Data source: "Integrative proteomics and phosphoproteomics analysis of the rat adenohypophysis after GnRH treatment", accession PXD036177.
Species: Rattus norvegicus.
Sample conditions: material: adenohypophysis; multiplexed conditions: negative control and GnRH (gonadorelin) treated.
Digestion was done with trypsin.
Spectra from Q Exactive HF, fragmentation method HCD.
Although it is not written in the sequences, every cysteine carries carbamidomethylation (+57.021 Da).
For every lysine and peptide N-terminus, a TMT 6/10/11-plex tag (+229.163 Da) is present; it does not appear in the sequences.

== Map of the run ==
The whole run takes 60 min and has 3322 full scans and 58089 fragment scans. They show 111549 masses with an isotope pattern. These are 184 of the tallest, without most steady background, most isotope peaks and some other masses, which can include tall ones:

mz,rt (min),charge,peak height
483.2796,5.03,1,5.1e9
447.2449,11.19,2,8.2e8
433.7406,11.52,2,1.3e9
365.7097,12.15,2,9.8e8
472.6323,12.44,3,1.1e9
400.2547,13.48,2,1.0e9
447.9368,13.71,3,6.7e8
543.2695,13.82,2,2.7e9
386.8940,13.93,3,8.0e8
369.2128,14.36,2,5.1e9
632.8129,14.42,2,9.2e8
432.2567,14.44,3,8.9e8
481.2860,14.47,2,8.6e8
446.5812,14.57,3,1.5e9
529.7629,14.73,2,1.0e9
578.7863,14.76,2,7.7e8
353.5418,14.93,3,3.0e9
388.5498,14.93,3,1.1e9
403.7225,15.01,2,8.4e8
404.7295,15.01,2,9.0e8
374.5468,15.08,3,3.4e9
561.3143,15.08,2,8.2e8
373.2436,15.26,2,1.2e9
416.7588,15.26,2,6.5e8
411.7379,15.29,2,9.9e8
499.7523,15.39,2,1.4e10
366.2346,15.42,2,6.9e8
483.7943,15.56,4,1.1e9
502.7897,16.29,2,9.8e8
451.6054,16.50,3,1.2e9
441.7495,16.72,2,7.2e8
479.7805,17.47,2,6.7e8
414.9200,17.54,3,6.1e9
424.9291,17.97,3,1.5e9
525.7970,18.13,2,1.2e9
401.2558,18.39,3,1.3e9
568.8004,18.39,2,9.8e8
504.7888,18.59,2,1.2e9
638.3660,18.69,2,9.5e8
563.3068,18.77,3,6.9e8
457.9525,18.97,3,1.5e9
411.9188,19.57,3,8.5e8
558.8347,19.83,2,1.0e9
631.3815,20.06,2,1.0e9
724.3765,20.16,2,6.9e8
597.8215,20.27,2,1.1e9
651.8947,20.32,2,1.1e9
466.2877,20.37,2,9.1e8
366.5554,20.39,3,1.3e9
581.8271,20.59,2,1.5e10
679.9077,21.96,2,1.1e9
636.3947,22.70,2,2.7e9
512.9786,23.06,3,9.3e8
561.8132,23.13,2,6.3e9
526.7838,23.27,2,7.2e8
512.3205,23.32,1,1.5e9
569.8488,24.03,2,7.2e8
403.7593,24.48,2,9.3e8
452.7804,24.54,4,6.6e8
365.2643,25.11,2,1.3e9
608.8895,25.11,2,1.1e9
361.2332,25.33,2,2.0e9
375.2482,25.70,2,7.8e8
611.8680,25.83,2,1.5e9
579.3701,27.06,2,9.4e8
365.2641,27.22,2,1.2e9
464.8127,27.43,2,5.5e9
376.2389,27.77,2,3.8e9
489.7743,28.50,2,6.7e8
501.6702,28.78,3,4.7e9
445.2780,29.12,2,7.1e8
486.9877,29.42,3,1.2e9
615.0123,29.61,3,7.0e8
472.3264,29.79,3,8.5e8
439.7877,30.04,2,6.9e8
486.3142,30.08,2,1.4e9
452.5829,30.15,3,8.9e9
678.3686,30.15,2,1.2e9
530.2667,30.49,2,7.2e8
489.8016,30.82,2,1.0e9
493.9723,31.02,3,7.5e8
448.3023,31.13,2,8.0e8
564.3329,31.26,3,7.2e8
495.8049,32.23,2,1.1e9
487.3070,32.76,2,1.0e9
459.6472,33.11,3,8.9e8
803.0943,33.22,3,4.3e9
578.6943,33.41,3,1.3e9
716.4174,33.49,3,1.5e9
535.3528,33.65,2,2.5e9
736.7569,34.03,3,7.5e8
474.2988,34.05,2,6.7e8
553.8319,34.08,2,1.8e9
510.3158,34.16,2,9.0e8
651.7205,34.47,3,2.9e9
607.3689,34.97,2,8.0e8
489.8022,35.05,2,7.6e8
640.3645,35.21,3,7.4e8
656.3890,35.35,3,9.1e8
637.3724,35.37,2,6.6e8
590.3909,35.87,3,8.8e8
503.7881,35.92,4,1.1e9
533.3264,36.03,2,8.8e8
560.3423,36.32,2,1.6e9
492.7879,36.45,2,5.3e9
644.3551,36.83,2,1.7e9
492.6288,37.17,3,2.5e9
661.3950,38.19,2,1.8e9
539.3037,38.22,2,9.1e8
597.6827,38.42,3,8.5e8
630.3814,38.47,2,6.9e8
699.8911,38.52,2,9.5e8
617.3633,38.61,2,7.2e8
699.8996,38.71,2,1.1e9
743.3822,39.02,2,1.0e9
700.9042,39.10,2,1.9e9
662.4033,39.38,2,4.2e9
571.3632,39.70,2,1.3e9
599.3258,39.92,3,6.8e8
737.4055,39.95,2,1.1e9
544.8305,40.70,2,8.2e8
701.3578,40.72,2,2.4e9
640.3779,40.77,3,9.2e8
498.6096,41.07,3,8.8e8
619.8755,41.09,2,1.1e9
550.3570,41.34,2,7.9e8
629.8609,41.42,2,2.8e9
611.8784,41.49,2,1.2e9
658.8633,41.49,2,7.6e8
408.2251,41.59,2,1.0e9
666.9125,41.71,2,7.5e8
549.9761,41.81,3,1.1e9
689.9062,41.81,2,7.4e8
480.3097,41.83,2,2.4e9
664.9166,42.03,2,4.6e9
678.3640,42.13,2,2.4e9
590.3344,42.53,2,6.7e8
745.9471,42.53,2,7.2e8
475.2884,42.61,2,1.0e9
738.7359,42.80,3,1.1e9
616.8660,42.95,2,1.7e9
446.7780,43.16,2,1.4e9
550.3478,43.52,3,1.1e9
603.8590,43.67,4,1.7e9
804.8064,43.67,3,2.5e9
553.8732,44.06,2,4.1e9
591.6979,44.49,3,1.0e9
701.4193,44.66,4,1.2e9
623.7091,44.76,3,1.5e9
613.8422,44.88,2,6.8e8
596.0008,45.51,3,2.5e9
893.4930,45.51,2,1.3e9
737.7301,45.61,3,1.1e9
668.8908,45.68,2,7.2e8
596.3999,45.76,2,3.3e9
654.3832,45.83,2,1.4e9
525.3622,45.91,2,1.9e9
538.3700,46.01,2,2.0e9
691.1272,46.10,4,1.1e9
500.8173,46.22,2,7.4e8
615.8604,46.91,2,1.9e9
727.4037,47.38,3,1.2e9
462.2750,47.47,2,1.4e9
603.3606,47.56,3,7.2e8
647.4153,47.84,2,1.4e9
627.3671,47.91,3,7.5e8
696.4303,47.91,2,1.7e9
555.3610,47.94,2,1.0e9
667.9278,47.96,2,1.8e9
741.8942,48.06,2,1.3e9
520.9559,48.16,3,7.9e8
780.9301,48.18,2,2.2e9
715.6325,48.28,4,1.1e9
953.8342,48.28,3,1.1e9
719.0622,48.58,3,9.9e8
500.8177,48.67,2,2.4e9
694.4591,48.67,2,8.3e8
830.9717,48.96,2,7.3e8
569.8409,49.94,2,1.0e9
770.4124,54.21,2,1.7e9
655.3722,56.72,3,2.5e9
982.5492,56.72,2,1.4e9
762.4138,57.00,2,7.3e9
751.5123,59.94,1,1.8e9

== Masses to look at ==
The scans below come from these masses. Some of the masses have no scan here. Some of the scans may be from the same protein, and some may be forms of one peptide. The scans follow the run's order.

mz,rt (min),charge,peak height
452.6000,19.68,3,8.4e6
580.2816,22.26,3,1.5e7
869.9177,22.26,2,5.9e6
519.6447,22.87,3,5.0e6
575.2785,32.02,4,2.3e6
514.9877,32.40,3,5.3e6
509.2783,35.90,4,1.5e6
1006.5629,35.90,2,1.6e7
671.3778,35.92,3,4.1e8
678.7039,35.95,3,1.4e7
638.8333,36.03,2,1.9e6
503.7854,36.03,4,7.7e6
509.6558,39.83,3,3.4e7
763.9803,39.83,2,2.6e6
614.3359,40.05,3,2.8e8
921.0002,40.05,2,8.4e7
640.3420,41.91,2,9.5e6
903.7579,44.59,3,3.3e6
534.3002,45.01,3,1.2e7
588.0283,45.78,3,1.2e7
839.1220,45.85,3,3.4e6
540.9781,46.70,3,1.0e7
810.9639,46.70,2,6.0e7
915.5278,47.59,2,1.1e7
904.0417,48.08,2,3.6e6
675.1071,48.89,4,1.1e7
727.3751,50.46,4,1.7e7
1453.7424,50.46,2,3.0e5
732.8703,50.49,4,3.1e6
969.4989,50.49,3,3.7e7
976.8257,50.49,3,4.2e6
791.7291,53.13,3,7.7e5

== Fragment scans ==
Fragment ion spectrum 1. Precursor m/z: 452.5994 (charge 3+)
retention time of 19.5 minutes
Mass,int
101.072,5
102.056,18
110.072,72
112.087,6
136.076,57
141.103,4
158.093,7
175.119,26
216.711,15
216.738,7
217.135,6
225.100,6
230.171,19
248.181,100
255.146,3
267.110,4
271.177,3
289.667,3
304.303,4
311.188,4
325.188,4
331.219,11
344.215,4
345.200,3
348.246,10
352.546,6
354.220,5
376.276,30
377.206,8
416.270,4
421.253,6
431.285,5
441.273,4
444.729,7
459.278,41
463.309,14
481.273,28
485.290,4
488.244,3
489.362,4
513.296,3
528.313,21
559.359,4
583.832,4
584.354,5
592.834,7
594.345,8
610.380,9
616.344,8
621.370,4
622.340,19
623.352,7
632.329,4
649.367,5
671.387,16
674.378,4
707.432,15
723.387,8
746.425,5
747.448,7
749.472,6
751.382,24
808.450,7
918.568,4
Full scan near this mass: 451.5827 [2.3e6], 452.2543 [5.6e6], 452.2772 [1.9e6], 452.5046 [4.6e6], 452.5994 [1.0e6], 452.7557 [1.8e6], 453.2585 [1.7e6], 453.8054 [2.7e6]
Top hit: NHPAPFSK [high, 99%]
From: Heat shock 70 kDa protein 4L (Hspa4l, F7F2F3)
Labelled peaks: 110.072 [imm(H)], 376.276 [y1], 481.273 [b2], 230.171 [tag ion], 707.432 [y4], 463.309 [y2], 610.380 [y3], 649.367 [b4], 746.425 [b5], 354.220 [y4^2+], 325.188 [b4^2+], 344.215 [b1], 621.370 [a4], 289.667 [b3^2+]

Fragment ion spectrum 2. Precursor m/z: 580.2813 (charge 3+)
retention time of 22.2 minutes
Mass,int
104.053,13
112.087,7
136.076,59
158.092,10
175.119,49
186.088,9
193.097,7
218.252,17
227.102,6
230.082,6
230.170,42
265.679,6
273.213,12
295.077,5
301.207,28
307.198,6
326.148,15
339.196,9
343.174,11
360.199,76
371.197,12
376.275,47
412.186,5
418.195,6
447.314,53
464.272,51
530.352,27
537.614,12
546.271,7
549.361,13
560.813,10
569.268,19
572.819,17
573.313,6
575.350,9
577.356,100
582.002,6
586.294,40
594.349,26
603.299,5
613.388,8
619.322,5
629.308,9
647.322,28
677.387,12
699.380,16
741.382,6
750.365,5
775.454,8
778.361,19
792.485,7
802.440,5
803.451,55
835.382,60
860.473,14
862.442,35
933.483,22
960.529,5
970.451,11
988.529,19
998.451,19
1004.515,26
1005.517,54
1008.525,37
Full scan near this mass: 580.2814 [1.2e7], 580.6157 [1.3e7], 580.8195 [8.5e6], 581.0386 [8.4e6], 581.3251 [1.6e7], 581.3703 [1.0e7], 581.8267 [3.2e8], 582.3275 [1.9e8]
Top hit: DNSTMGYM[Oxidation]M[Oxidation]AK [high, 99%]
From: Heat shock protein HSP 90-beta (Hsp90ab1, P34058)
Labelled peaks: 835.382 [b6], 136.076 [imm(Y)], 447.314 [y2], 376.275 [y1], 230.170 [tag ion], 647.322 [b4], 530.352 [y3-CH4SO], 594.349 [y3], 778.361 [b5], 998.451 [b7], 104.053 [imm(M)], 677.387 [y4-CH4SO], 371.197 [y4^2+], 970.451 [a7], 629.308 [b4-H2O], 339.196 [y4-CH4SO^2+], 546.271 [b3], 741.382 [y4], 750.365 [a5], 619.322 [a4]

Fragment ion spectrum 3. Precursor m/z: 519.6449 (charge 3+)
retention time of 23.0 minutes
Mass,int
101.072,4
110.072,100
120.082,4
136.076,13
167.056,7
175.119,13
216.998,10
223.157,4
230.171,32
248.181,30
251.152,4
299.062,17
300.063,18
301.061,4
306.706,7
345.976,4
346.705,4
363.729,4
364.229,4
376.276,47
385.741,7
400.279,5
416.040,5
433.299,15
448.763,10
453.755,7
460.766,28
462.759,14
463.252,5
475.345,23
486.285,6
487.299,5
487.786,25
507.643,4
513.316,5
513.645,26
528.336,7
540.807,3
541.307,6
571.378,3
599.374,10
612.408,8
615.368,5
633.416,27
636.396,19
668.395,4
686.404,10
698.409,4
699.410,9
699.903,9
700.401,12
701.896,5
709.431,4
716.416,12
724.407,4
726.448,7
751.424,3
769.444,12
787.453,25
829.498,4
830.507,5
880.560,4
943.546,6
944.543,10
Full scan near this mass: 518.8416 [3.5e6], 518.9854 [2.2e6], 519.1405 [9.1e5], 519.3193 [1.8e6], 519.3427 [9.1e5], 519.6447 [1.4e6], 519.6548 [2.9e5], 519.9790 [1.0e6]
Top hit: QAGLSTHLSGK [high, 99%]
From: Transforming growth factor-beta-induced protein ig-h3 (Tgfbi, D4A8G5)
Labelled peaks: 110.072 [imm(H)], 376.276 [y1], 230.171 [tag ion], 633.416 [y4], 513.645 [precursor-H2O^3+], 787.453 [b6], 433.299 [y2], 462.759 [b7^2+], 769.444 [b6-H2O], 686.404 [b5], 599.374 [b4], 453.755 [b7-H2O^2+], 385.741 [y5^2+], 486.285 [b3], 668.395 [b5-H2O], 101.072 [imm(Q)], 251.152 [int(HL)], 223.157 [int(HL-CO)], 571.378 [a4]

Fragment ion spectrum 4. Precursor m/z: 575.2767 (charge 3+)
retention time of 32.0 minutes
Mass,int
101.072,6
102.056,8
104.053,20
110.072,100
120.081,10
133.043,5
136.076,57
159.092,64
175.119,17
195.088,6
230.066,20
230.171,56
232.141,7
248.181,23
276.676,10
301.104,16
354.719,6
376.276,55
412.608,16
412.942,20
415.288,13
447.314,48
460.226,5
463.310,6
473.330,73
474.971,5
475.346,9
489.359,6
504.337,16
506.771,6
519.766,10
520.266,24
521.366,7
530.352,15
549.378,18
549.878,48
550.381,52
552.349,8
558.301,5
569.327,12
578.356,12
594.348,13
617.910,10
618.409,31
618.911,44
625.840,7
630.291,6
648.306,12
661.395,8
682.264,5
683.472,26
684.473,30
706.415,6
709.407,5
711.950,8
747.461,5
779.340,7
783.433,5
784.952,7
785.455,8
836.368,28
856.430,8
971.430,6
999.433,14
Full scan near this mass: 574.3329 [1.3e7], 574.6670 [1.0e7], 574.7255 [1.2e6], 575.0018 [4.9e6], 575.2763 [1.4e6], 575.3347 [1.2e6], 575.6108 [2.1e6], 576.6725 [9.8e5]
Relative to scan 2, the neutral mass is about 15.01 Da lighter. Recurring here: scan 2's y1, y2 and y3.
Top hit: DN[Deamidated]STMGYMM[Oxidation]AK [low, 55%] or DN[Deamidated]STMGYM[Oxidation]MAK [low, 40%]
From: Heat shock protein HSP 90-beta (Hsp90ab1, P34058)
Labelled peaks for the leading candidate: 136.076 [imm(Y)], 230.171 [tag ion], 376.276 [y1], 447.314 [y2], 836.368 [b6], 104.053 [imm(M)], 530.352 [y3-CH4SO], 999.433 [b7], 594.348 [y3], 648.306 [b4], 661.395 [y4-CH4SO], 779.340 [b5], 630.291 [b4-H2O], 460.226 [b2]

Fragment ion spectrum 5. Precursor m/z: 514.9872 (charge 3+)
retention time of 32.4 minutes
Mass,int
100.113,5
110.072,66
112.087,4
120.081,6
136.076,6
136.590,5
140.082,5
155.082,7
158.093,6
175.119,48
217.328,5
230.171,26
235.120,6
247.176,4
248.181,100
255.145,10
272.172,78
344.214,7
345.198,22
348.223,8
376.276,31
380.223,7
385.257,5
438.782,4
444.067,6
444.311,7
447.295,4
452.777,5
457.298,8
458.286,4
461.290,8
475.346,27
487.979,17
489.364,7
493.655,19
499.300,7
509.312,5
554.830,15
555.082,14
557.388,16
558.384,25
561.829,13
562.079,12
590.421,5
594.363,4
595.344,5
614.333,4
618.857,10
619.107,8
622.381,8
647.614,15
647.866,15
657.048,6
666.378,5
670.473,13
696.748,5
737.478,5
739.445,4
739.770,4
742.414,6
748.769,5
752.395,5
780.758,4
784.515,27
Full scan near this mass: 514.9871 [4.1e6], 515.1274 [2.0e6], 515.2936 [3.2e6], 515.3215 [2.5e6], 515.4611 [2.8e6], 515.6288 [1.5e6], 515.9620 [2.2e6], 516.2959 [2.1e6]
Top hit: TLLLNHM[Oxidation]VK [high, 99%]
From: Transforming growth factor-beta-induced protein ig-h3 (Tgfbi, D4A8G5)
Labelled peaks: 110.072 [imm(H)], 376.276 [y1], 784.515 [b5], 475.346 [y2], 230.171 [tag ion], 558.384 [y3-CH4SO], 493.655 [precursor-CH4SO^3+], 557.388 [b3], 670.473 [b4], 461.290 [b6^2+], 348.223 [y4-CH4SO^2+], 622.381 [y3], 380.223 [y4^2+], 742.414 [y4-NH3], 509.312 [precursor-NH3^3+], 452.777 [b6-NH3^2+]

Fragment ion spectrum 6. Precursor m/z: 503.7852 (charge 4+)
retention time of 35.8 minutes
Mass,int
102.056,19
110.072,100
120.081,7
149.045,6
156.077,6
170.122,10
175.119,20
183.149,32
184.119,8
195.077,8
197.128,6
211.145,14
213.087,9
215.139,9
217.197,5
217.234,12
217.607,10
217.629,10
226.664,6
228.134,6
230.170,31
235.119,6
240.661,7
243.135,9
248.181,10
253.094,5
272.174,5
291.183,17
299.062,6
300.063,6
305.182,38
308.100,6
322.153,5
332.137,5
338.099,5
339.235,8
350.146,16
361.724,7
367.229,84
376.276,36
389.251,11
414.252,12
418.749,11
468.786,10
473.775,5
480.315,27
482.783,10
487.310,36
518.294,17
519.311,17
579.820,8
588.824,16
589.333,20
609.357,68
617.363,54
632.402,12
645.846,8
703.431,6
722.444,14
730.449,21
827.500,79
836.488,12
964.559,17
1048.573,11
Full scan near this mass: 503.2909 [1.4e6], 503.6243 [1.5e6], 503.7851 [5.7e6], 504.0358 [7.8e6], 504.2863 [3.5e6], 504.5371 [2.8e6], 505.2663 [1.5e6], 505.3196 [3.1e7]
Top hit: HLEINPDHPIVETLR [high, 99%]
From: Heat shock protein HSP 90-beta (Hsp90ab1, P34058)
Labelled peaks: 110.072 [imm(H)], 367.229 [b1], 827.500 [y7], 609.357 [b3], 617.363 [y5], 305.182 [b3^2+], 183.149 [int(PI-CO)], 230.170 [tag ion], 480.315 [b2], 730.449 [y6], 175.119 [y1], 102.056 [imm(E)], 518.294 [y4], 964.559 [y8], 350.146 [int(PDH)], 588.824 [y10^2+], 211.145 [int(PI)], 722.444 [b4], 414.252 [y7^2+], 836.488 [b5], 418.749 [b5^2+], 389.251 [y3], 1048.573 [b7], 482.783 [y8^2+], 215.139 [int(TL)], 243.135 [int(LE)], 213.087 [int(PD)], 339.235 [a1], 579.820 [y10-H2O^2+], 184.119 [b1^2+], 645.846 [y11^2+], 361.724 [b4^2+], 240.661 [b2^2+], 228.134 [int(IN)], 235.119 [int(HP)], 197.128 [int(TL-H2O)], 473.775 [y8-H2O^2+], 253.094 [int(DH)]

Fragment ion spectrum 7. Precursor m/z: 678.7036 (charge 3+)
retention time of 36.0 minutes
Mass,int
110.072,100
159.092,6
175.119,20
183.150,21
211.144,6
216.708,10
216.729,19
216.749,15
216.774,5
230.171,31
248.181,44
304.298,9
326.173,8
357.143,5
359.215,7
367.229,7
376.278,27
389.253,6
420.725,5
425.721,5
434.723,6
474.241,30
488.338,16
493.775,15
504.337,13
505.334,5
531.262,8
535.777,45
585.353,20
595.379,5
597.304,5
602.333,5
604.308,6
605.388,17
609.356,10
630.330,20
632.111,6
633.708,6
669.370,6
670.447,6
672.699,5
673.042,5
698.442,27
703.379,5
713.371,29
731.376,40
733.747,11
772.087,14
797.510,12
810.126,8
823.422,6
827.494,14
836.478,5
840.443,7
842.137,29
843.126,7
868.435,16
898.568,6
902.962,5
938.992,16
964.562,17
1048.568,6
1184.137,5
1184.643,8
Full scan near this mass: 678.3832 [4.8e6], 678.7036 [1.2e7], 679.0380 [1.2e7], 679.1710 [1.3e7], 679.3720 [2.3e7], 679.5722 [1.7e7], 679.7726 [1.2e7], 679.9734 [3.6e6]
Against scan 6, this peptide measures about 21.98 Da heavier. Shared peaks include that scan's b1, b3, b5, y1, y3, y7 and y8.
Top hit: HLEINPDHPIVETLR and a sodium ion in place of a proton (+21.982 Da), position not fixed by the fragments [fairly high, 90%]
From: Heat shock protein HSP 90-beta (Hsp90ab1, P34058)
Labelled peaks: 110.072 [imm(H)], 535.777 [b7^2+], 230.171 [tag ion], 713.371 [y12^2+], 175.119 [y1], 964.562 [y8], 827.494 [y7], 609.356 [b3], 367.229 [b1], 604.308 [b8^2+], 823.422 [b12^2+], 389.253 [y3], 672.699 [precursor-H2O^3+], 836.478 [b5]

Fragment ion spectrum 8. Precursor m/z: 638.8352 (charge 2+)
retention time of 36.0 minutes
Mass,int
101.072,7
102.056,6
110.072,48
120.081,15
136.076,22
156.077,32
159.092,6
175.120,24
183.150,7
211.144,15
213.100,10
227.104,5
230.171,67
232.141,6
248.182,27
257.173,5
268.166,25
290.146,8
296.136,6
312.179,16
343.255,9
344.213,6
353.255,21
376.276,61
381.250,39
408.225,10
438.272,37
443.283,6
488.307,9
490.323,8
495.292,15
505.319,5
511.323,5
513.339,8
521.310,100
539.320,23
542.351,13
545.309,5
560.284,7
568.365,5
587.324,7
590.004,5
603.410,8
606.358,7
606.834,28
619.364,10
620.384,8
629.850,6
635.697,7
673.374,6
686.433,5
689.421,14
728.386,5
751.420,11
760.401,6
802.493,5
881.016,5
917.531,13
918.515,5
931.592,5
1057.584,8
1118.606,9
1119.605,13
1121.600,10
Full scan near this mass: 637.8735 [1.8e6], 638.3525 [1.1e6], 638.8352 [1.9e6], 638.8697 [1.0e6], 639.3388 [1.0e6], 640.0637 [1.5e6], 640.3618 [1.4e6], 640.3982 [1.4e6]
Top hit: NVVFIDM[Oxidation]GH [fairly high, 90%]
From: Heat shock 70 kDa protein 4L (Hspa4l, F7F2F3)
Labelled peaks: 230.171 [tag ion], 110.072 [imm(H)], 156.077 [y1], 606.834 [precursor-CH4SO^2+], 120.081 [imm(F)], 689.421 [b4], 917.531 [b6], 542.351 [b3], 1121.600 [b8], 213.100 [y2], 1057.584 [b8-CH4SO], 443.283 [b2], 296.136 [y3-CH4SO], 344.213 [b1]

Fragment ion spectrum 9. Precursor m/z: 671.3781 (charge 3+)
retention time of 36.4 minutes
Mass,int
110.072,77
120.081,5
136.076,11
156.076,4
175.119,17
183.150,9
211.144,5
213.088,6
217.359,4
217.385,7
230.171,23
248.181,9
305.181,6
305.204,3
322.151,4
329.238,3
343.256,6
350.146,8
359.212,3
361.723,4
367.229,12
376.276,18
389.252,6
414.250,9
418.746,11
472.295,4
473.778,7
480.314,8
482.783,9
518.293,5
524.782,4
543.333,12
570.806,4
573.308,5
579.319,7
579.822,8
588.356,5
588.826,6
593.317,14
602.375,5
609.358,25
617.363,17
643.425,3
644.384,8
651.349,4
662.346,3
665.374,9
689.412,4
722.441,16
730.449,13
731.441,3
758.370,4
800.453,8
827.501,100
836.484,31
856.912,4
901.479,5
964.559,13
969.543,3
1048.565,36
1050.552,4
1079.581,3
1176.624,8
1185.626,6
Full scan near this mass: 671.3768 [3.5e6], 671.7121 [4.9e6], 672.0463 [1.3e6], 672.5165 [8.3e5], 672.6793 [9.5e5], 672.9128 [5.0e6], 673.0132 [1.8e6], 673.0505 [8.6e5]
Same neutral mass as scan 6, in a different charge state. Shared peaks include scan 6's y4, y5, y6, y7, y7^2+, y8, y8^2+ and y10^2+.
Top hit: HLEINPDHPIVETLR [high, 99%]
From: Heat shock protein HSP 90-beta (Hsp90ab1, P34058)
Labelled peaks: 827.501 [y7], 110.072 [imm(H)], 1048.565 [b7], 836.484 [b5], 609.358 [b3], 230.171 [tag ion], 175.119 [y1], 617.363 [y5], 722.441 [b4], 593.317 [b8^2+], 730.449 [y6], 964.559 [y8], 367.229 [b1], 418.746 [b5^2+], 482.783 [y8^2+], 183.150 [int(PI-CO)], 665.374 [precursor-H2O^3+], 414.250 [y7^2+], 480.314 [b2], 579.822 [y10-H2O^2+], 350.146 [int(PDH)], 473.778 [y8-H2O^2+], 389.252 [y3], 213.088 [int(PD)], 588.826 [y10^2+], 305.181 [b3^2+], 1185.626 [b8], 211.144 [int(PI)], 518.293 [y4], 524.782 [b7^2+], 361.723 [b4^2+], 1079.581 [y9]

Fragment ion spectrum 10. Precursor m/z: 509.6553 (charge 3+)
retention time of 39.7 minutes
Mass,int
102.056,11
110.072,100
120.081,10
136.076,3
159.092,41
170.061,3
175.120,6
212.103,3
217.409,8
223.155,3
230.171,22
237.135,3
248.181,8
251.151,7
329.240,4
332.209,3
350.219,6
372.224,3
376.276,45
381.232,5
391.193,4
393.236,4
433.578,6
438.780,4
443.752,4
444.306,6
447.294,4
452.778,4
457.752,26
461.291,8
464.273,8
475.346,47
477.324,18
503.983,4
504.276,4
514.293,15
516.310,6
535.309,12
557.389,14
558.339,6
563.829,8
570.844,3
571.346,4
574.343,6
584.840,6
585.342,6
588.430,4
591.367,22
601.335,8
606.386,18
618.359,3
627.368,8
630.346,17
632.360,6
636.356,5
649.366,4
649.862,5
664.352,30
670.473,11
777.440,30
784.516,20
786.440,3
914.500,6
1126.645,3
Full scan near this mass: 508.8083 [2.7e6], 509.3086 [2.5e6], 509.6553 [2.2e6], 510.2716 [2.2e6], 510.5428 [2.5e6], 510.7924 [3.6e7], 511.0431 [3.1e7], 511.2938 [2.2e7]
Against scan 5, this peptide measures about 16.00 Da lighter. Shared peaks include that scan's b3, b4, b5, b6^2+, y1 and y2. Moved by the same mass, divided by the ion's charge: scan 5's y3 to 606.386, y4^2+ to 372.224.
Top hit: TLLLNHMVK [high, 99%]
From: Transforming growth factor-beta-induced protein ig-h3 (Tgfbi, D4A8G5)
Labelled peaks: 110.072 [imm(H)], 475.346 [y2], 376.276 [y1], 230.171 [tag ion], 784.516 [b5], 606.386 [y3], 557.389 [b3], 670.473 [b4], 461.291 [b6^2+], 444.306 [b2], 503.983 [precursor-NH3^3+], 452.778 [b6-NH3^2+], 372.224 [y4^2+]
Apparently also in the isolation window: VWDPNSPLTDR [z=3] - 175.120 [y1], 391.193 [y3], 504.276 [y4], 601.335 [y5], 630.346 [b3]

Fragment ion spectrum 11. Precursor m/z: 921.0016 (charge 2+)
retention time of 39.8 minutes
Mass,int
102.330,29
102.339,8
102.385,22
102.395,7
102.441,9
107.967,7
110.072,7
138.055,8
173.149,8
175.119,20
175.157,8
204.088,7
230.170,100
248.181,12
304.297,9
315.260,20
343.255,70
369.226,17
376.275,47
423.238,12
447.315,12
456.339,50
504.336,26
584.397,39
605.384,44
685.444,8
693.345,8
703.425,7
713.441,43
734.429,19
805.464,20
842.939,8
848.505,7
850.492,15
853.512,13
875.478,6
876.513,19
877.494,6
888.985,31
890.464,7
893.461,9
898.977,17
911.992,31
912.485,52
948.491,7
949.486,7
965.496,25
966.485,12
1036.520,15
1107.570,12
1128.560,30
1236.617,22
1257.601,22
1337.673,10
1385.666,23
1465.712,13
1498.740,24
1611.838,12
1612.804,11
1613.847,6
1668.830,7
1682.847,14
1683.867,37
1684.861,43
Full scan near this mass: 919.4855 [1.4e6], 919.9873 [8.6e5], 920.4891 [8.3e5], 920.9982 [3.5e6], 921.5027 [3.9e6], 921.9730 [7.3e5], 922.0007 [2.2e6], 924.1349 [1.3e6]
Top hit: LLQEYCAETGAK [high, 99%]
From: 1-phosphatidylinositol 4,5-bisphosphate phosphodiesterase gamma-2 (Plcg2, P24135)
Labelled peaks: 230.170 [tag ion], 343.255 [b1], 912.485 [precursor-NH3^2+], 456.339 [b2], 376.275 [y1], 605.384 [y4], 713.441 [b4], 584.397 [b3], 911.992 [precursor-H2O^2+], 1128.560 [y8], 504.336 [y3], 965.496 [y7], 1498.740 [y11], 1385.666 [y10], 1257.601 [y9], 1236.617 [b8], 805.464 [y6], 315.260 [a1], 876.513 [b5], 734.429 [y5], 1465.712 [b11], 447.315 [y2], 1107.570 [b7], 1337.673 [b9], 685.444 [a4], 848.505 [a5]

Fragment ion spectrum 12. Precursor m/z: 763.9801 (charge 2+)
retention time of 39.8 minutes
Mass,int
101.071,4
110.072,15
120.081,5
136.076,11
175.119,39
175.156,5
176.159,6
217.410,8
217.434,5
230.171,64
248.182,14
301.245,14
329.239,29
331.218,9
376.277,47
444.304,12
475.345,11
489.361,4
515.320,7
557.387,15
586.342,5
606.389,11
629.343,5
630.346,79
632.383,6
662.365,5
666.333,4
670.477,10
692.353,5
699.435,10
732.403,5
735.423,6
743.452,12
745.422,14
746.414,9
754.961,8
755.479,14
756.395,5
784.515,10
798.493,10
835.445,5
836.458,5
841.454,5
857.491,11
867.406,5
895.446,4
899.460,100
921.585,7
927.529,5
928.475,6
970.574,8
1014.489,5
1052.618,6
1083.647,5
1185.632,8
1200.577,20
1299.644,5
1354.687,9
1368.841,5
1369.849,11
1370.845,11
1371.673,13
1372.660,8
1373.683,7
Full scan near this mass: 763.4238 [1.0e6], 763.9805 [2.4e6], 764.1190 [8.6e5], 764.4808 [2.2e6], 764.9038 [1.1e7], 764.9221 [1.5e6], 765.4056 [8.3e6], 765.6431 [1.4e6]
The same neutral mass as scan 10, at another charge and at about the same time. Shared peaks include scan 10's b2, b3, b4, b5, y1, y2 and y3.
Top hit: TLLLNHMVK [high, 99%]
From: Transforming growth factor-beta-induced protein ig-h3 (Tgfbi, D4A8G5)
Labelled peaks: 230.171 [tag ion], 376.277 [y1], 110.072 [imm(H)], 557.387 [b3], 755.479 [precursor-NH3^2+], 743.452 [y4], 444.304 [b2], 475.345 [y2], 606.389 [y3], 857.491 [y5], 784.515 [b5], 670.477 [b4], 331.218 [b1], 970.574 [y6], 921.585 [b6], 1052.618 [b7], 1083.647 [y7]
Apparently also in the isolation window: VWDPNSPLTDR [z=2] - 175.119 [y1], 515.320 [b2], 630.346 [b3], 899.460 [y8], 928.475 [b6], 1014.489 [y9], 1200.577 [y10], 1354.687 [b10]

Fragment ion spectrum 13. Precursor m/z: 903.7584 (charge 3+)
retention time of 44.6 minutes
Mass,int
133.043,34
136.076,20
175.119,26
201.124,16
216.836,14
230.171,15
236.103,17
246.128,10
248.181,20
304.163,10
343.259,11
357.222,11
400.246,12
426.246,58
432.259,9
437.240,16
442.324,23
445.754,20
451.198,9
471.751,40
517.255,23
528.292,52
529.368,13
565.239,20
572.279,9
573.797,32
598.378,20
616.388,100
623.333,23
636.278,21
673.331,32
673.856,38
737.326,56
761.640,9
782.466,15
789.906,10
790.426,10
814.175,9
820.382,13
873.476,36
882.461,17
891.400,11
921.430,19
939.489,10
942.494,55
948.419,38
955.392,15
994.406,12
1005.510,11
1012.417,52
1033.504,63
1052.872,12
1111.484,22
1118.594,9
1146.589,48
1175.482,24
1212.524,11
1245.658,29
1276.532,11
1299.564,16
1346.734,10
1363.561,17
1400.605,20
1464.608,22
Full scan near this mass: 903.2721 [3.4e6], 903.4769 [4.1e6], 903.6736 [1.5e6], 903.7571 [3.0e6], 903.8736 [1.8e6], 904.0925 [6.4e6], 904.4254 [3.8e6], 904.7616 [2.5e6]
Top hit: LVSSPCCIVTSTYGW[Dioxidation]TANM[Oxidation]ER [fairly high, 90%]
From: Heat shock protein HSP 90-beta (Hsp90ab1, P34058)
Labelled peaks: 616.388 [b4], 1033.504 [b7], 737.326 [y6], 1012.417 [y8], 1146.589 [b8], 948.419 [y8-CH4SO], 873.476 [b6], 133.043 [imm(C(cam))], 673.331 [y6-CH4SO], 1245.658 [b9], 175.119 [y1], 1175.482 [y9], 442.324 [b2], 1111.484 [y9-CH4SO], 1464.608 [y12], 636.278 [y5], 1400.605 [y12-CH4SO], 565.239 [y4], 136.076 [imm(Y)], 598.378 [b4-H2O], 1363.561 [y11], 1299.564 [y11-CH4SO], 201.124 [int(VT)], 955.392 [y7], 230.171 [tag ion], 994.406 [y8-H2O], 1212.524 [y10-CH4SO], 1276.532 [y10], 891.400 [y7-CH4SO], 1005.510 [a7], 343.259 [b1], 304.163 [y2], 572.279 [y5-CH4SO], 451.198 [y3], 1118.594 [a8]

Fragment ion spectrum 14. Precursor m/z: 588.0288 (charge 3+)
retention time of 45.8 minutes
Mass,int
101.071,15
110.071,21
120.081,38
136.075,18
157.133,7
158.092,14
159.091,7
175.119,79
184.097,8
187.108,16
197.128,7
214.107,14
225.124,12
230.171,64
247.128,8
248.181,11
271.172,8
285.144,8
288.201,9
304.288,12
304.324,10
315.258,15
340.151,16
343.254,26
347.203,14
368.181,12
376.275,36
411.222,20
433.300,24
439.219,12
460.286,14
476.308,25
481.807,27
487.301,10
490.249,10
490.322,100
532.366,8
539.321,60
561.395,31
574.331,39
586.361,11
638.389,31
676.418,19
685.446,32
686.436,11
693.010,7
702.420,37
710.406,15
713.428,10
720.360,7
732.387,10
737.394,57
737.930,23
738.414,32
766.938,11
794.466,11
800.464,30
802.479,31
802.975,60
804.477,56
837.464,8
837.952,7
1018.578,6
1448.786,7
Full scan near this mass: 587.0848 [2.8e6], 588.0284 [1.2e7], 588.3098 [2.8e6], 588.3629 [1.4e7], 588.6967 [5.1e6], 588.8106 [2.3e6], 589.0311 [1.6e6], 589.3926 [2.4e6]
Top hit: IKFDDVVQAIR [high, 98%]
From: 1-phosphatidylinositol 4,5-bisphosphate phosphodiesterase gamma-2 (Plcg2, P24135)
Labelled peaks: 175.119 [y1], 230.171 [tag ion], 539.321 [b5^2+], 120.081 [imm(F)], 702.420 [b8^2+], 685.446 [y6], 638.389 [b7^2+], 800.464 [y7], 481.807 [b4^2+], 343.254 [b1], 737.930 [b9^2+], 710.406 [y10^2+], 101.071 [imm(Q)], 315.258 [a1], 158.092 [y1-NH3], 586.361 [y5], 794.466 [b10^2+], 487.301 [y4], 288.201 [y2], 271.172 [y2-NH3]

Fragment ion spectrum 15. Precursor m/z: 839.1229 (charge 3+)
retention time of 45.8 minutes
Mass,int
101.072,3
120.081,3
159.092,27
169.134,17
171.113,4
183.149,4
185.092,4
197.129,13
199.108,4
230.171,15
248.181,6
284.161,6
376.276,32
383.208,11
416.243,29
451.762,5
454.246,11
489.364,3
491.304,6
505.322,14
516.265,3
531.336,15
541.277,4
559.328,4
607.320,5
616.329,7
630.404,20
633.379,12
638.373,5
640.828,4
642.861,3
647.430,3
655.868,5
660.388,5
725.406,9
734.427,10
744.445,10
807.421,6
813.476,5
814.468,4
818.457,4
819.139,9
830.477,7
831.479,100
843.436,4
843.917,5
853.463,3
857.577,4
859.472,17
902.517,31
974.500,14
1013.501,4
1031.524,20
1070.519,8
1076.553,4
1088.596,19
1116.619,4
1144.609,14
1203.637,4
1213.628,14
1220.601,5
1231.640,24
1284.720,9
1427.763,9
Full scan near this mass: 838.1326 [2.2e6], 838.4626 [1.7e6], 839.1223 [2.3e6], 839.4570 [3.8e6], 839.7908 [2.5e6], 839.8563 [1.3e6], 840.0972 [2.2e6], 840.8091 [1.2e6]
Top hit: TTVVNDN[Deamidated]GLSPVWAPTQEK [high, 99%]
From: 1-phosphatidylinositol 4,5-bisphosphate phosphodiesterase gamma-2 (Plcg2, P24135)
Labelled peaks: 831.479 [y5], 376.276 [y1], 902.517 [y6], 416.243 [y5^2+], 159.092 [imm(W)], 1231.640 [b10], 1031.524 [b8], 630.404 [b4], 1088.596 [y7], 859.472 [b6], 169.134 [int(PV-CO)], 531.336 [b3], 230.171 [tag ion], 1213.628 [b10-H2O], 505.322 [y2], 1144.609 [b9], 974.500 [b7], 197.129 [int(PV)], 633.379 [y3], 383.208 [int(PVW)], 454.246 [int(PVWA)], 744.445 [b5], 734.427 [y4], 1427.763 [b12], 1284.720 [y9], 284.161 [int(SPV)], 813.476 [y5-H2O], 451.762 [y6^2+], 199.108 [int(PT)], 185.092 [int(SP)], 171.113 [int(GL)], 1116.619 [a9], 642.861 [y9^2+], 101.072 [imm(Q)]

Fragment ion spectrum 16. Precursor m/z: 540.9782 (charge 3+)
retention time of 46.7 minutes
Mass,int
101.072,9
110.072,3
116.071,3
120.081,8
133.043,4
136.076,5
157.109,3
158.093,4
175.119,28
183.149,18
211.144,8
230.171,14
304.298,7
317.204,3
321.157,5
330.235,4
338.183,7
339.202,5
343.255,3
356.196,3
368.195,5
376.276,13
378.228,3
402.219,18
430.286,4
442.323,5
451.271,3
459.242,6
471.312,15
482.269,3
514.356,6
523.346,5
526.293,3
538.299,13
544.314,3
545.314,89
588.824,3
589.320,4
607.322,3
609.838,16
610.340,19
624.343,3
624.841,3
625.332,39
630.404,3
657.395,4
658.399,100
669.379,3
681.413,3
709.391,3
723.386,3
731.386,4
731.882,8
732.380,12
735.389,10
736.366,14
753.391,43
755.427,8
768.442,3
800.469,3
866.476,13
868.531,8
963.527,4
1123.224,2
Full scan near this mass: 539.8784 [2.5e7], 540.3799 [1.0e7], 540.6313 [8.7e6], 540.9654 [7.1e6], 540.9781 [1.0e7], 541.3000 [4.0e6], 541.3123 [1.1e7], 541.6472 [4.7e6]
Top hit: SIDLPIQSSLYR [high, 99%]
From: Heat shock 70 kDa protein 4L (Hspa4l, F7F2F3)
Labelled peaks: 658.399 [b4], 545.314 [b3], 753.391 [y6], 625.332 [y5], 175.119 [y1], 183.149 [int(LP-CO)], 230.171 [tag ion], 736.366 [y6-NH3], 538.299 [y4], 866.476 [y7], 101.072 [imm(Q)], 868.531 [b6], 211.144 [int(LP)], 338.183 [y2], 368.195 [y6-H2O^2+], 339.202 [int(PIQ)], 136.076 [imm(Y)], 321.157 [y2-NH3], 963.527 [y8], 430.286 [b2], 158.093 [y1-NH3], 630.404 [a4], 482.269 [y8^2+], 317.204 [b1], 451.271 [y3], 607.322 [y5-H2O], 157.109 [y1-H2O]

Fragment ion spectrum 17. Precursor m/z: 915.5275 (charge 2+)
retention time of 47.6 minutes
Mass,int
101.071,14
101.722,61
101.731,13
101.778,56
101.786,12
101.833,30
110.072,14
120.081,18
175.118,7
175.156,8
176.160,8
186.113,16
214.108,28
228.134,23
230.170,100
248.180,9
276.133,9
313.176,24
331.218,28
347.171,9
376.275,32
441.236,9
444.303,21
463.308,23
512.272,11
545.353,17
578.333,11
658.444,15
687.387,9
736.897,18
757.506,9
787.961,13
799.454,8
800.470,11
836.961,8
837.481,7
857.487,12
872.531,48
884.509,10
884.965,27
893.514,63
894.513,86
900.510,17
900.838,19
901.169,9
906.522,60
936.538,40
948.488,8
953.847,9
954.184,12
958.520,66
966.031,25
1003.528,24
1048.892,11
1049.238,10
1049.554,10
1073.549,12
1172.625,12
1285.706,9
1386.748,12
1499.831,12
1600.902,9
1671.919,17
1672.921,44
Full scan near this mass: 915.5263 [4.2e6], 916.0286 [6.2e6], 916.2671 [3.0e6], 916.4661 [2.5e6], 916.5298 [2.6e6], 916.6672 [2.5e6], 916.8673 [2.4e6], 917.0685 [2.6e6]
Top hit: TLTIVDTGIGMTK with a sodium ion in place of a proton (+21.982 Da) (unlocalised) [low, 45%] or TLTLVDTGIGMTK, carrying a sodium ion in place of a proton (+21.982 Da) at an undetermined site [low, 45%]
From: Heat shock protein HSP 90-beta (Hsp90ab1, P34058) (or a close relative)
Labelled peaks for the leading candidate: 230.170 [tag ion], 894.513 [b6], 906.522 [precursor-H2O^2+], 936.538 [y7], 376.275 [y1], 331.218 [b1], 228.134 [int(GIG)], 444.303 [b2], 545.353 [b3], 658.444 [b4], 1386.748 [y11], 1073.549 [y8], 1499.831 [y12], 1172.625 [y9], 1285.706 [y10], 757.506 [b5]

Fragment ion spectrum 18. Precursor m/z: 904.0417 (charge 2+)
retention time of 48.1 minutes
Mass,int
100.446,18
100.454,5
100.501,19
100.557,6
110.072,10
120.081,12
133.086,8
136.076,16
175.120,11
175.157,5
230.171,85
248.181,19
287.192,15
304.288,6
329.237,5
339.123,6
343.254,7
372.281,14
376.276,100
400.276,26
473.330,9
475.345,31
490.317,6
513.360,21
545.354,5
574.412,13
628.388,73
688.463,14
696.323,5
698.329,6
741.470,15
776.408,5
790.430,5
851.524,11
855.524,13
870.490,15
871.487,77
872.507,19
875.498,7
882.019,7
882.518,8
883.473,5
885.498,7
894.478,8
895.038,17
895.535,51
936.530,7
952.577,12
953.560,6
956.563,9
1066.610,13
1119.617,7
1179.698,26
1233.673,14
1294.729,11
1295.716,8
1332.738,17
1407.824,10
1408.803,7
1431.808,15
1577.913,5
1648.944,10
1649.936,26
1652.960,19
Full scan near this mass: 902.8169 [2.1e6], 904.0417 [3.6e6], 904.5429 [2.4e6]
Top hit: GILDLNTYNVVK [high, 99%]
From: 1-phosphatidylinositol 4,5-bisphosphate phosphodiesterase gamma-2 (Plcg2, P24135)
Labelled peaks: 376.276 [y1], 230.171 [tag ion], 628.388 [b4], 895.535 [precursor-NH3^2+], 475.345 [y2], 400.276 [b2], 1179.698 [y8], 513.360 [b3], 1332.738 [b10], 895.038 [precursor-H2O^2+], 136.076 [imm(Y)], 1431.808 [b11], 741.470 [b5], 287.192 [b1], 372.281 [a2], 688.463 [y4], 1233.673 [b9], 855.524 [b6], 1066.610 [y7], 574.412 [y3], 952.577 [y6], 1294.729 [y9], 851.524 [y5], 1407.824 [y10], 956.563 [b7], 1119.617 [b8]

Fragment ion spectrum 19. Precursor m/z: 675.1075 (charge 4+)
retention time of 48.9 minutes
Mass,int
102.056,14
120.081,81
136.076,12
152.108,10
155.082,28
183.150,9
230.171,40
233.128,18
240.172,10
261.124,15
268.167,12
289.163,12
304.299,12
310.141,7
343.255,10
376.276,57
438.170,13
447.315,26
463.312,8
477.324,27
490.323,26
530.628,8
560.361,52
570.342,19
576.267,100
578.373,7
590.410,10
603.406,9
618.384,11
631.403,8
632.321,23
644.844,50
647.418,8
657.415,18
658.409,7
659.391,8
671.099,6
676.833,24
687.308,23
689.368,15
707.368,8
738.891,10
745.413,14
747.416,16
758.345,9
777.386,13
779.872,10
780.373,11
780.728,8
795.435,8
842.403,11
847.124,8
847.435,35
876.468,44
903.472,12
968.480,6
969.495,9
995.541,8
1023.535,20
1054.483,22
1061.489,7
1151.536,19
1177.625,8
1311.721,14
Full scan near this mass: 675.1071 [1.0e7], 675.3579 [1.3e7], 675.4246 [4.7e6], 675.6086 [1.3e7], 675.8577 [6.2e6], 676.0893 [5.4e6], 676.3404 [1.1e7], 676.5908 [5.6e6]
Top hit: CLELFSELAEDKENYK + a sodium ion in place of a proton (+21.982 Da) (site open) [low, 40%]
From: Heat shock protein HSP 90-beta (Hsp90ab1, P34058), if the peptide is right
Labelled peaks: 120.081 [imm(F)], 376.276 [y1], 230.171 [tag ion], 632.321 [b3], 570.342 [y5^2+], 689.368 [y13^3+], 745.413 [b4], 102.056 [imm(E)], 903.472 [y11^2+], 136.076 [imm(Y)], 738.891 [y8^2+], 530.628 [y9^3+], 795.435 [y9^2+], 968.480 [y12-NH3^2+]

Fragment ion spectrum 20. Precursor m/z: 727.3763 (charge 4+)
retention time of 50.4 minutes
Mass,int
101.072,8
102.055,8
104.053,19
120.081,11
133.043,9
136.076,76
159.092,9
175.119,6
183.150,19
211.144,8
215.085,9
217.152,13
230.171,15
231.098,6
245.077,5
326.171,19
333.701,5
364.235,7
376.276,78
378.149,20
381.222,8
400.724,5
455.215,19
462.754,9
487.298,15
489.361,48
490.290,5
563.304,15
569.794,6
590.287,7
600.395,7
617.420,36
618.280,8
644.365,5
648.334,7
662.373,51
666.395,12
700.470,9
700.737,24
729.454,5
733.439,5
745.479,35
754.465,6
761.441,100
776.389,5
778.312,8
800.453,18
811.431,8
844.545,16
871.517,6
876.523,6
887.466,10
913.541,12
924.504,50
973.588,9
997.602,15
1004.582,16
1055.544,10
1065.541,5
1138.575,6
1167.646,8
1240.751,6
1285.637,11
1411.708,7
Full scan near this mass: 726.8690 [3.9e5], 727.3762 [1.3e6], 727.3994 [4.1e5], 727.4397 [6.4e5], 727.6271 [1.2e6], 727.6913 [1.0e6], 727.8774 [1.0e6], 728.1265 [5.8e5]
Top hit: GFEVVYMTEPIDEYCVQQLK [high, 99%]
From: Heat shock protein HSP 90-beta (Hsp90ab1, P34058)
Labelled peaks: 761.441 [b5], 376.276 [y1], 136.076 [imm(Y)], 662.373 [b4], 924.504 [b6], 489.361 [y2], 617.420 [y3], 745.479 [y4], 455.215 [int(EPID)], 183.150 [int(PI-CO)], 104.053 [imm(M)], 326.171 [int(PID)], 844.545 [y5], 1004.582 [y6], 563.304 [b3], 230.171 [tag ion], 1285.637 [b9], 120.081 [imm(F)], 1055.544 [b7], 133.043 [imm(C(cam))], 1167.646 [y7], 811.431 [y11^2+], 618.280 [int(PIDEY)], 778.312 [int(PIDEYC)], 211.144 [int(PI)], 101.072 [imm(Q)], 102.055 [imm(E)], 1411.708 [y9], 600.395 [y3-NH3], 231.098 [int(TE)], 1138.575 [b8-H2O], 644.365 [b4-H2O], 245.077 [int(DE)]

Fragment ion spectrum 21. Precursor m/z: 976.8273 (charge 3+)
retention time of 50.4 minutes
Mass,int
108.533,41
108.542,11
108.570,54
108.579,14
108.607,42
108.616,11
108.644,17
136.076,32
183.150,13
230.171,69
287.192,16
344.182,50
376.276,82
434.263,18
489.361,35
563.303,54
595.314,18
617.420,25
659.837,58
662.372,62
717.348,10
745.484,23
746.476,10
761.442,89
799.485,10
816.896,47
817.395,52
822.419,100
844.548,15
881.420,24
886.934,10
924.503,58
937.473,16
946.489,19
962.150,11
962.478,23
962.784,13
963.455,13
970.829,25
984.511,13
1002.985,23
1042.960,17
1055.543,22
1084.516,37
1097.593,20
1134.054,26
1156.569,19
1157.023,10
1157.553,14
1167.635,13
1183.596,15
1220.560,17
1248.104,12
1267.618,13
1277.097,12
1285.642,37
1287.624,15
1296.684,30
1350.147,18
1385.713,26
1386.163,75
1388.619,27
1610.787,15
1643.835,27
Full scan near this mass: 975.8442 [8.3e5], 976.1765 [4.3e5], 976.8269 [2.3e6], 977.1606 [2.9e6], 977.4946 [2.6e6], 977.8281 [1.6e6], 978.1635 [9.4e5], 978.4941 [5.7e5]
Relative to scan 20, this peptide measures about 21.98 Da heavier. Recurring here: scan 20's b7, b9, y1, y2, y3, y4, y5 and y7. Moved by the same mass, divided by the ion's charge: scan 20's y11^2+ to 822.419.
Top hit: GFEVVYMTEPIDEYCVQQLK with a sodium ion in place of a proton (+21.982 Da); the site is not settled [fairly high, 90%]
From: Heat shock protein HSP 90-beta (Hsp90ab1, P34058)
Labelled peaks: 822.419 [y11^2+], 761.442 [b5], 376.276 [y1], 230.171 [tag ion], 662.372 [b4], 924.503 [b6], 659.837 [y8^2+], 563.303 [b3], 1084.516 [y15^2+], 1285.642 [b9], 489.361 [y2], 136.076 [imm(Y)], 1643.835 [y11], 1134.054 [y16^2+], 617.420 [y3], 970.829 [precursor-H2O^3+], 745.484 [y4], 1002.985 [y14^2+], 1055.543 [b7], 434.263 [b2], 937.473 [y13^2+], 287.192 [b1], 1183.596 [y17^2+], 1610.787 [b12], 844.548 [y5], 1167.635 [y7], 1267.618 [b9-H2O], 1248.104 [y18^2+], 717.348 [y9^2+], 886.934 [y12^2+]

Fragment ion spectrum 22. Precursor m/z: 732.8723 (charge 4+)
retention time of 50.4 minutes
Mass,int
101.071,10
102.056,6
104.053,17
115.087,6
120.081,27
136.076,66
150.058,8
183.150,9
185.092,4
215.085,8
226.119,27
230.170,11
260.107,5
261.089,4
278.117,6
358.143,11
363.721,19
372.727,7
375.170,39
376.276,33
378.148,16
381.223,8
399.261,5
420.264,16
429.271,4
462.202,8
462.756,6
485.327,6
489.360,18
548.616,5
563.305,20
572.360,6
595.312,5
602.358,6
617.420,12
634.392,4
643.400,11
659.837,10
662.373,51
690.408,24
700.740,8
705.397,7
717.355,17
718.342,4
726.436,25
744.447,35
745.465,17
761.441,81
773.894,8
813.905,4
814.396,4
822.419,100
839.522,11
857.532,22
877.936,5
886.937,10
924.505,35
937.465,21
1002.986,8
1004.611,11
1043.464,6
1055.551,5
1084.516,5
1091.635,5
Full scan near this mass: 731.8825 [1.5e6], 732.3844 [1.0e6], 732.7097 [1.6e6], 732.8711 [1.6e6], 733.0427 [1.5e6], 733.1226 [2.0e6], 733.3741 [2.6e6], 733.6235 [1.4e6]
Top hit: no peptide assigned

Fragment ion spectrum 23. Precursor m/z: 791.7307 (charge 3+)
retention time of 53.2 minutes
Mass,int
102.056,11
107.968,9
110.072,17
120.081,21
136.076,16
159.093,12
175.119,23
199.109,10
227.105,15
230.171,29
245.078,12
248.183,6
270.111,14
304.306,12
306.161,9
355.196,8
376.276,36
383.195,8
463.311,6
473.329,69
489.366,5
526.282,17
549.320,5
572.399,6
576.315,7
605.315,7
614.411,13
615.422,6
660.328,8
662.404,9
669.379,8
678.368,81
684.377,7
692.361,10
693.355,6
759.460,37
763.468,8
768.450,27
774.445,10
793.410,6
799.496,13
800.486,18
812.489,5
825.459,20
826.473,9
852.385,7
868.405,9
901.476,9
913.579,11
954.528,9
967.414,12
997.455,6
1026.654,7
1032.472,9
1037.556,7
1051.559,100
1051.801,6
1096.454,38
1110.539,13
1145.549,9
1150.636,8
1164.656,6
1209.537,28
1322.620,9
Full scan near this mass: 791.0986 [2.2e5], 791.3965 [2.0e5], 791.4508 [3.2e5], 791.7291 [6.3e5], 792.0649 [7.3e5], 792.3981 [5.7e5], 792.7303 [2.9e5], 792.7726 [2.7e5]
Top hit: IM[Oxidation]DSCDELIPEYLNFIR [high, 99%]
From: Heat shock protein HSP 90-beta (Hsp90ab1, P34058)
Labelled peaks: 1051.559 [y8], 1096.454 [b7], 230.171 [tag ion], 1209.537 [b8], 175.119 [y1], 120.081 [imm(F)], 825.459 [y6], 526.282 [y8^2+], 136.076 [imm(Y)], 967.414 [b6], 102.056 [imm(E)], 692.361 [b4], 1322.620 [b9], 662.404 [y5], 852.385 [b5], 605.315 [b3], 1164.656 [y9], 549.320 [y4]

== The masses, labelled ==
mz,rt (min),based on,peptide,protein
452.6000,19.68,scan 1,NHPAPFSK,Hspa4l
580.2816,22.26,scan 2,DNSTMGYM[Oxidation]M[Oxidation]AK,Hsp90ab1
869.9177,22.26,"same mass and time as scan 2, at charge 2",DNSTMGYM[Oxidation]M[Oxidation]AK,Hsp90ab1
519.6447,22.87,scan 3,QAGLSTHLSGK,Tgfbi
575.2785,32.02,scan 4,DN[Deamidated]STMGYMM[Oxidation]AK (site uncertain),Hsp90ab1
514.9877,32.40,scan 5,TLLLNHM[Oxidation]VK,Tgfbi
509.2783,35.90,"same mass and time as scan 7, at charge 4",HLEINPDHPIVETLR with a sodium ion in place of a proton (+21.982 Da) (unlocalised),Hsp90ab1
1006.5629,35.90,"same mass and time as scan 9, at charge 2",HLEINPDHPIVETLR,Hsp90ab1
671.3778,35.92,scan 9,HLEINPDHPIVETLR,Hsp90ab1
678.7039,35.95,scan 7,HLEINPDHPIVETLR + a sodium ion in place of a proton (+21.982 Da) (site open),Hsp90ab1
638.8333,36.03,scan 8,NVVFIDM[Oxidation]GH,Hspa4l
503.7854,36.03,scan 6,HLEINPDHPIVETLR,Hsp90ab1
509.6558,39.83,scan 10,TLLLNHMVK,Tgfbi
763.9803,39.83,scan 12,TLLLNHMVK,Tgfbi
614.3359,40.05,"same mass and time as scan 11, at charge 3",LLQEYCAETGAK,Plcg2
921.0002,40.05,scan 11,LLQEYCAETGAK,Plcg2
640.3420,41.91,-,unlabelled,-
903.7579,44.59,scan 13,LVSSPCCIVTSTYGW[Dioxidation]TANM[Oxidation]ER,Hsp90ab1
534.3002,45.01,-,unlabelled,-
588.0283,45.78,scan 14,IKFDDVVQAIR,Plcg2
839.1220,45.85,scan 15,TTVVNDN[Deamidated]GLSPVWAPTQEK,Plcg2
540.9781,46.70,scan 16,SIDLPIQSSLYR,Hspa4l
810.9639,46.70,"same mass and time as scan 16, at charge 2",SIDLPIQSSLYR,Hspa4l
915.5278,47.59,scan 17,TLTIVDTGIGMTK with a sodium ion in place of a proton (+21.982 Da); the site is not settled (I or L uncertain),Hsp90ab1 (or a close relative)
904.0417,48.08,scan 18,GILDLNTYNVVK,Plcg2
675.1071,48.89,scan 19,"CLELFSELAEDKENYK plus a sodium ion in place of a proton (+21.982 Da), site not determined (only a guess)","Hsp90ab1, if the peptide is right"
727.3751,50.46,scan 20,GFEVVYMTEPIDEYCVQQLK,Hsp90ab1
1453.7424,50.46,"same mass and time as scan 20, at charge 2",GFEVVYMTEPIDEYCVQQLK,Hsp90ab1
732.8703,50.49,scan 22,unlabelled,-
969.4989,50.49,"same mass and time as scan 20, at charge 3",GFEVVYMTEPIDEYCVQQLK,Hsp90ab1
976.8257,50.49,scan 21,"GFEVVYMTEPIDEYCVQQLK plus a sodium ion in place of a proton (+21.982 Da), site not determined",Hsp90ab1
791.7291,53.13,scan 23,IM[Oxidation]DSCDELIPEYLNFIR,Hsp90ab1

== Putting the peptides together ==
- Scans 1, 8 and 16: 3 peptides of Heat shock 70 kDa protein 4L (Hspa4l, F7F2F3). These scans cover residues 376-384, 602-609 and 758-769 of its 1017 residues.
- Scans 2, 4, 6, 7, 9, 13, 17, 20, 21 and 23: 6 peptides of Heat shock protein HSP 90-beta (Hsp90ab1, P34058). These scans cover residues 83-95, 362-378, 507-526, 584-604, 613-623 and 625-639 of its 724 residues. 1 of the peptides could also come from a close relative. Scan 19 may belong here too.
- Scans 3, 5, 10 and 12: 2 peptides of Transforming growth factor-beta-induced protein ig-h3 (Tgfbi, D4A8G5). These scans cover residues 397-407 and 433-441 of its 685 residues.
- Scans 11, 14, 15 and 18: 4 peptides of 1-phosphatidylinositol 4,5-bisphosphate phosphodiesterase gamma-2 (Plcg2, P24135). These scans cover residues 380-390, 546-557, 851-862 and 1101-1119 of its 1265 residues.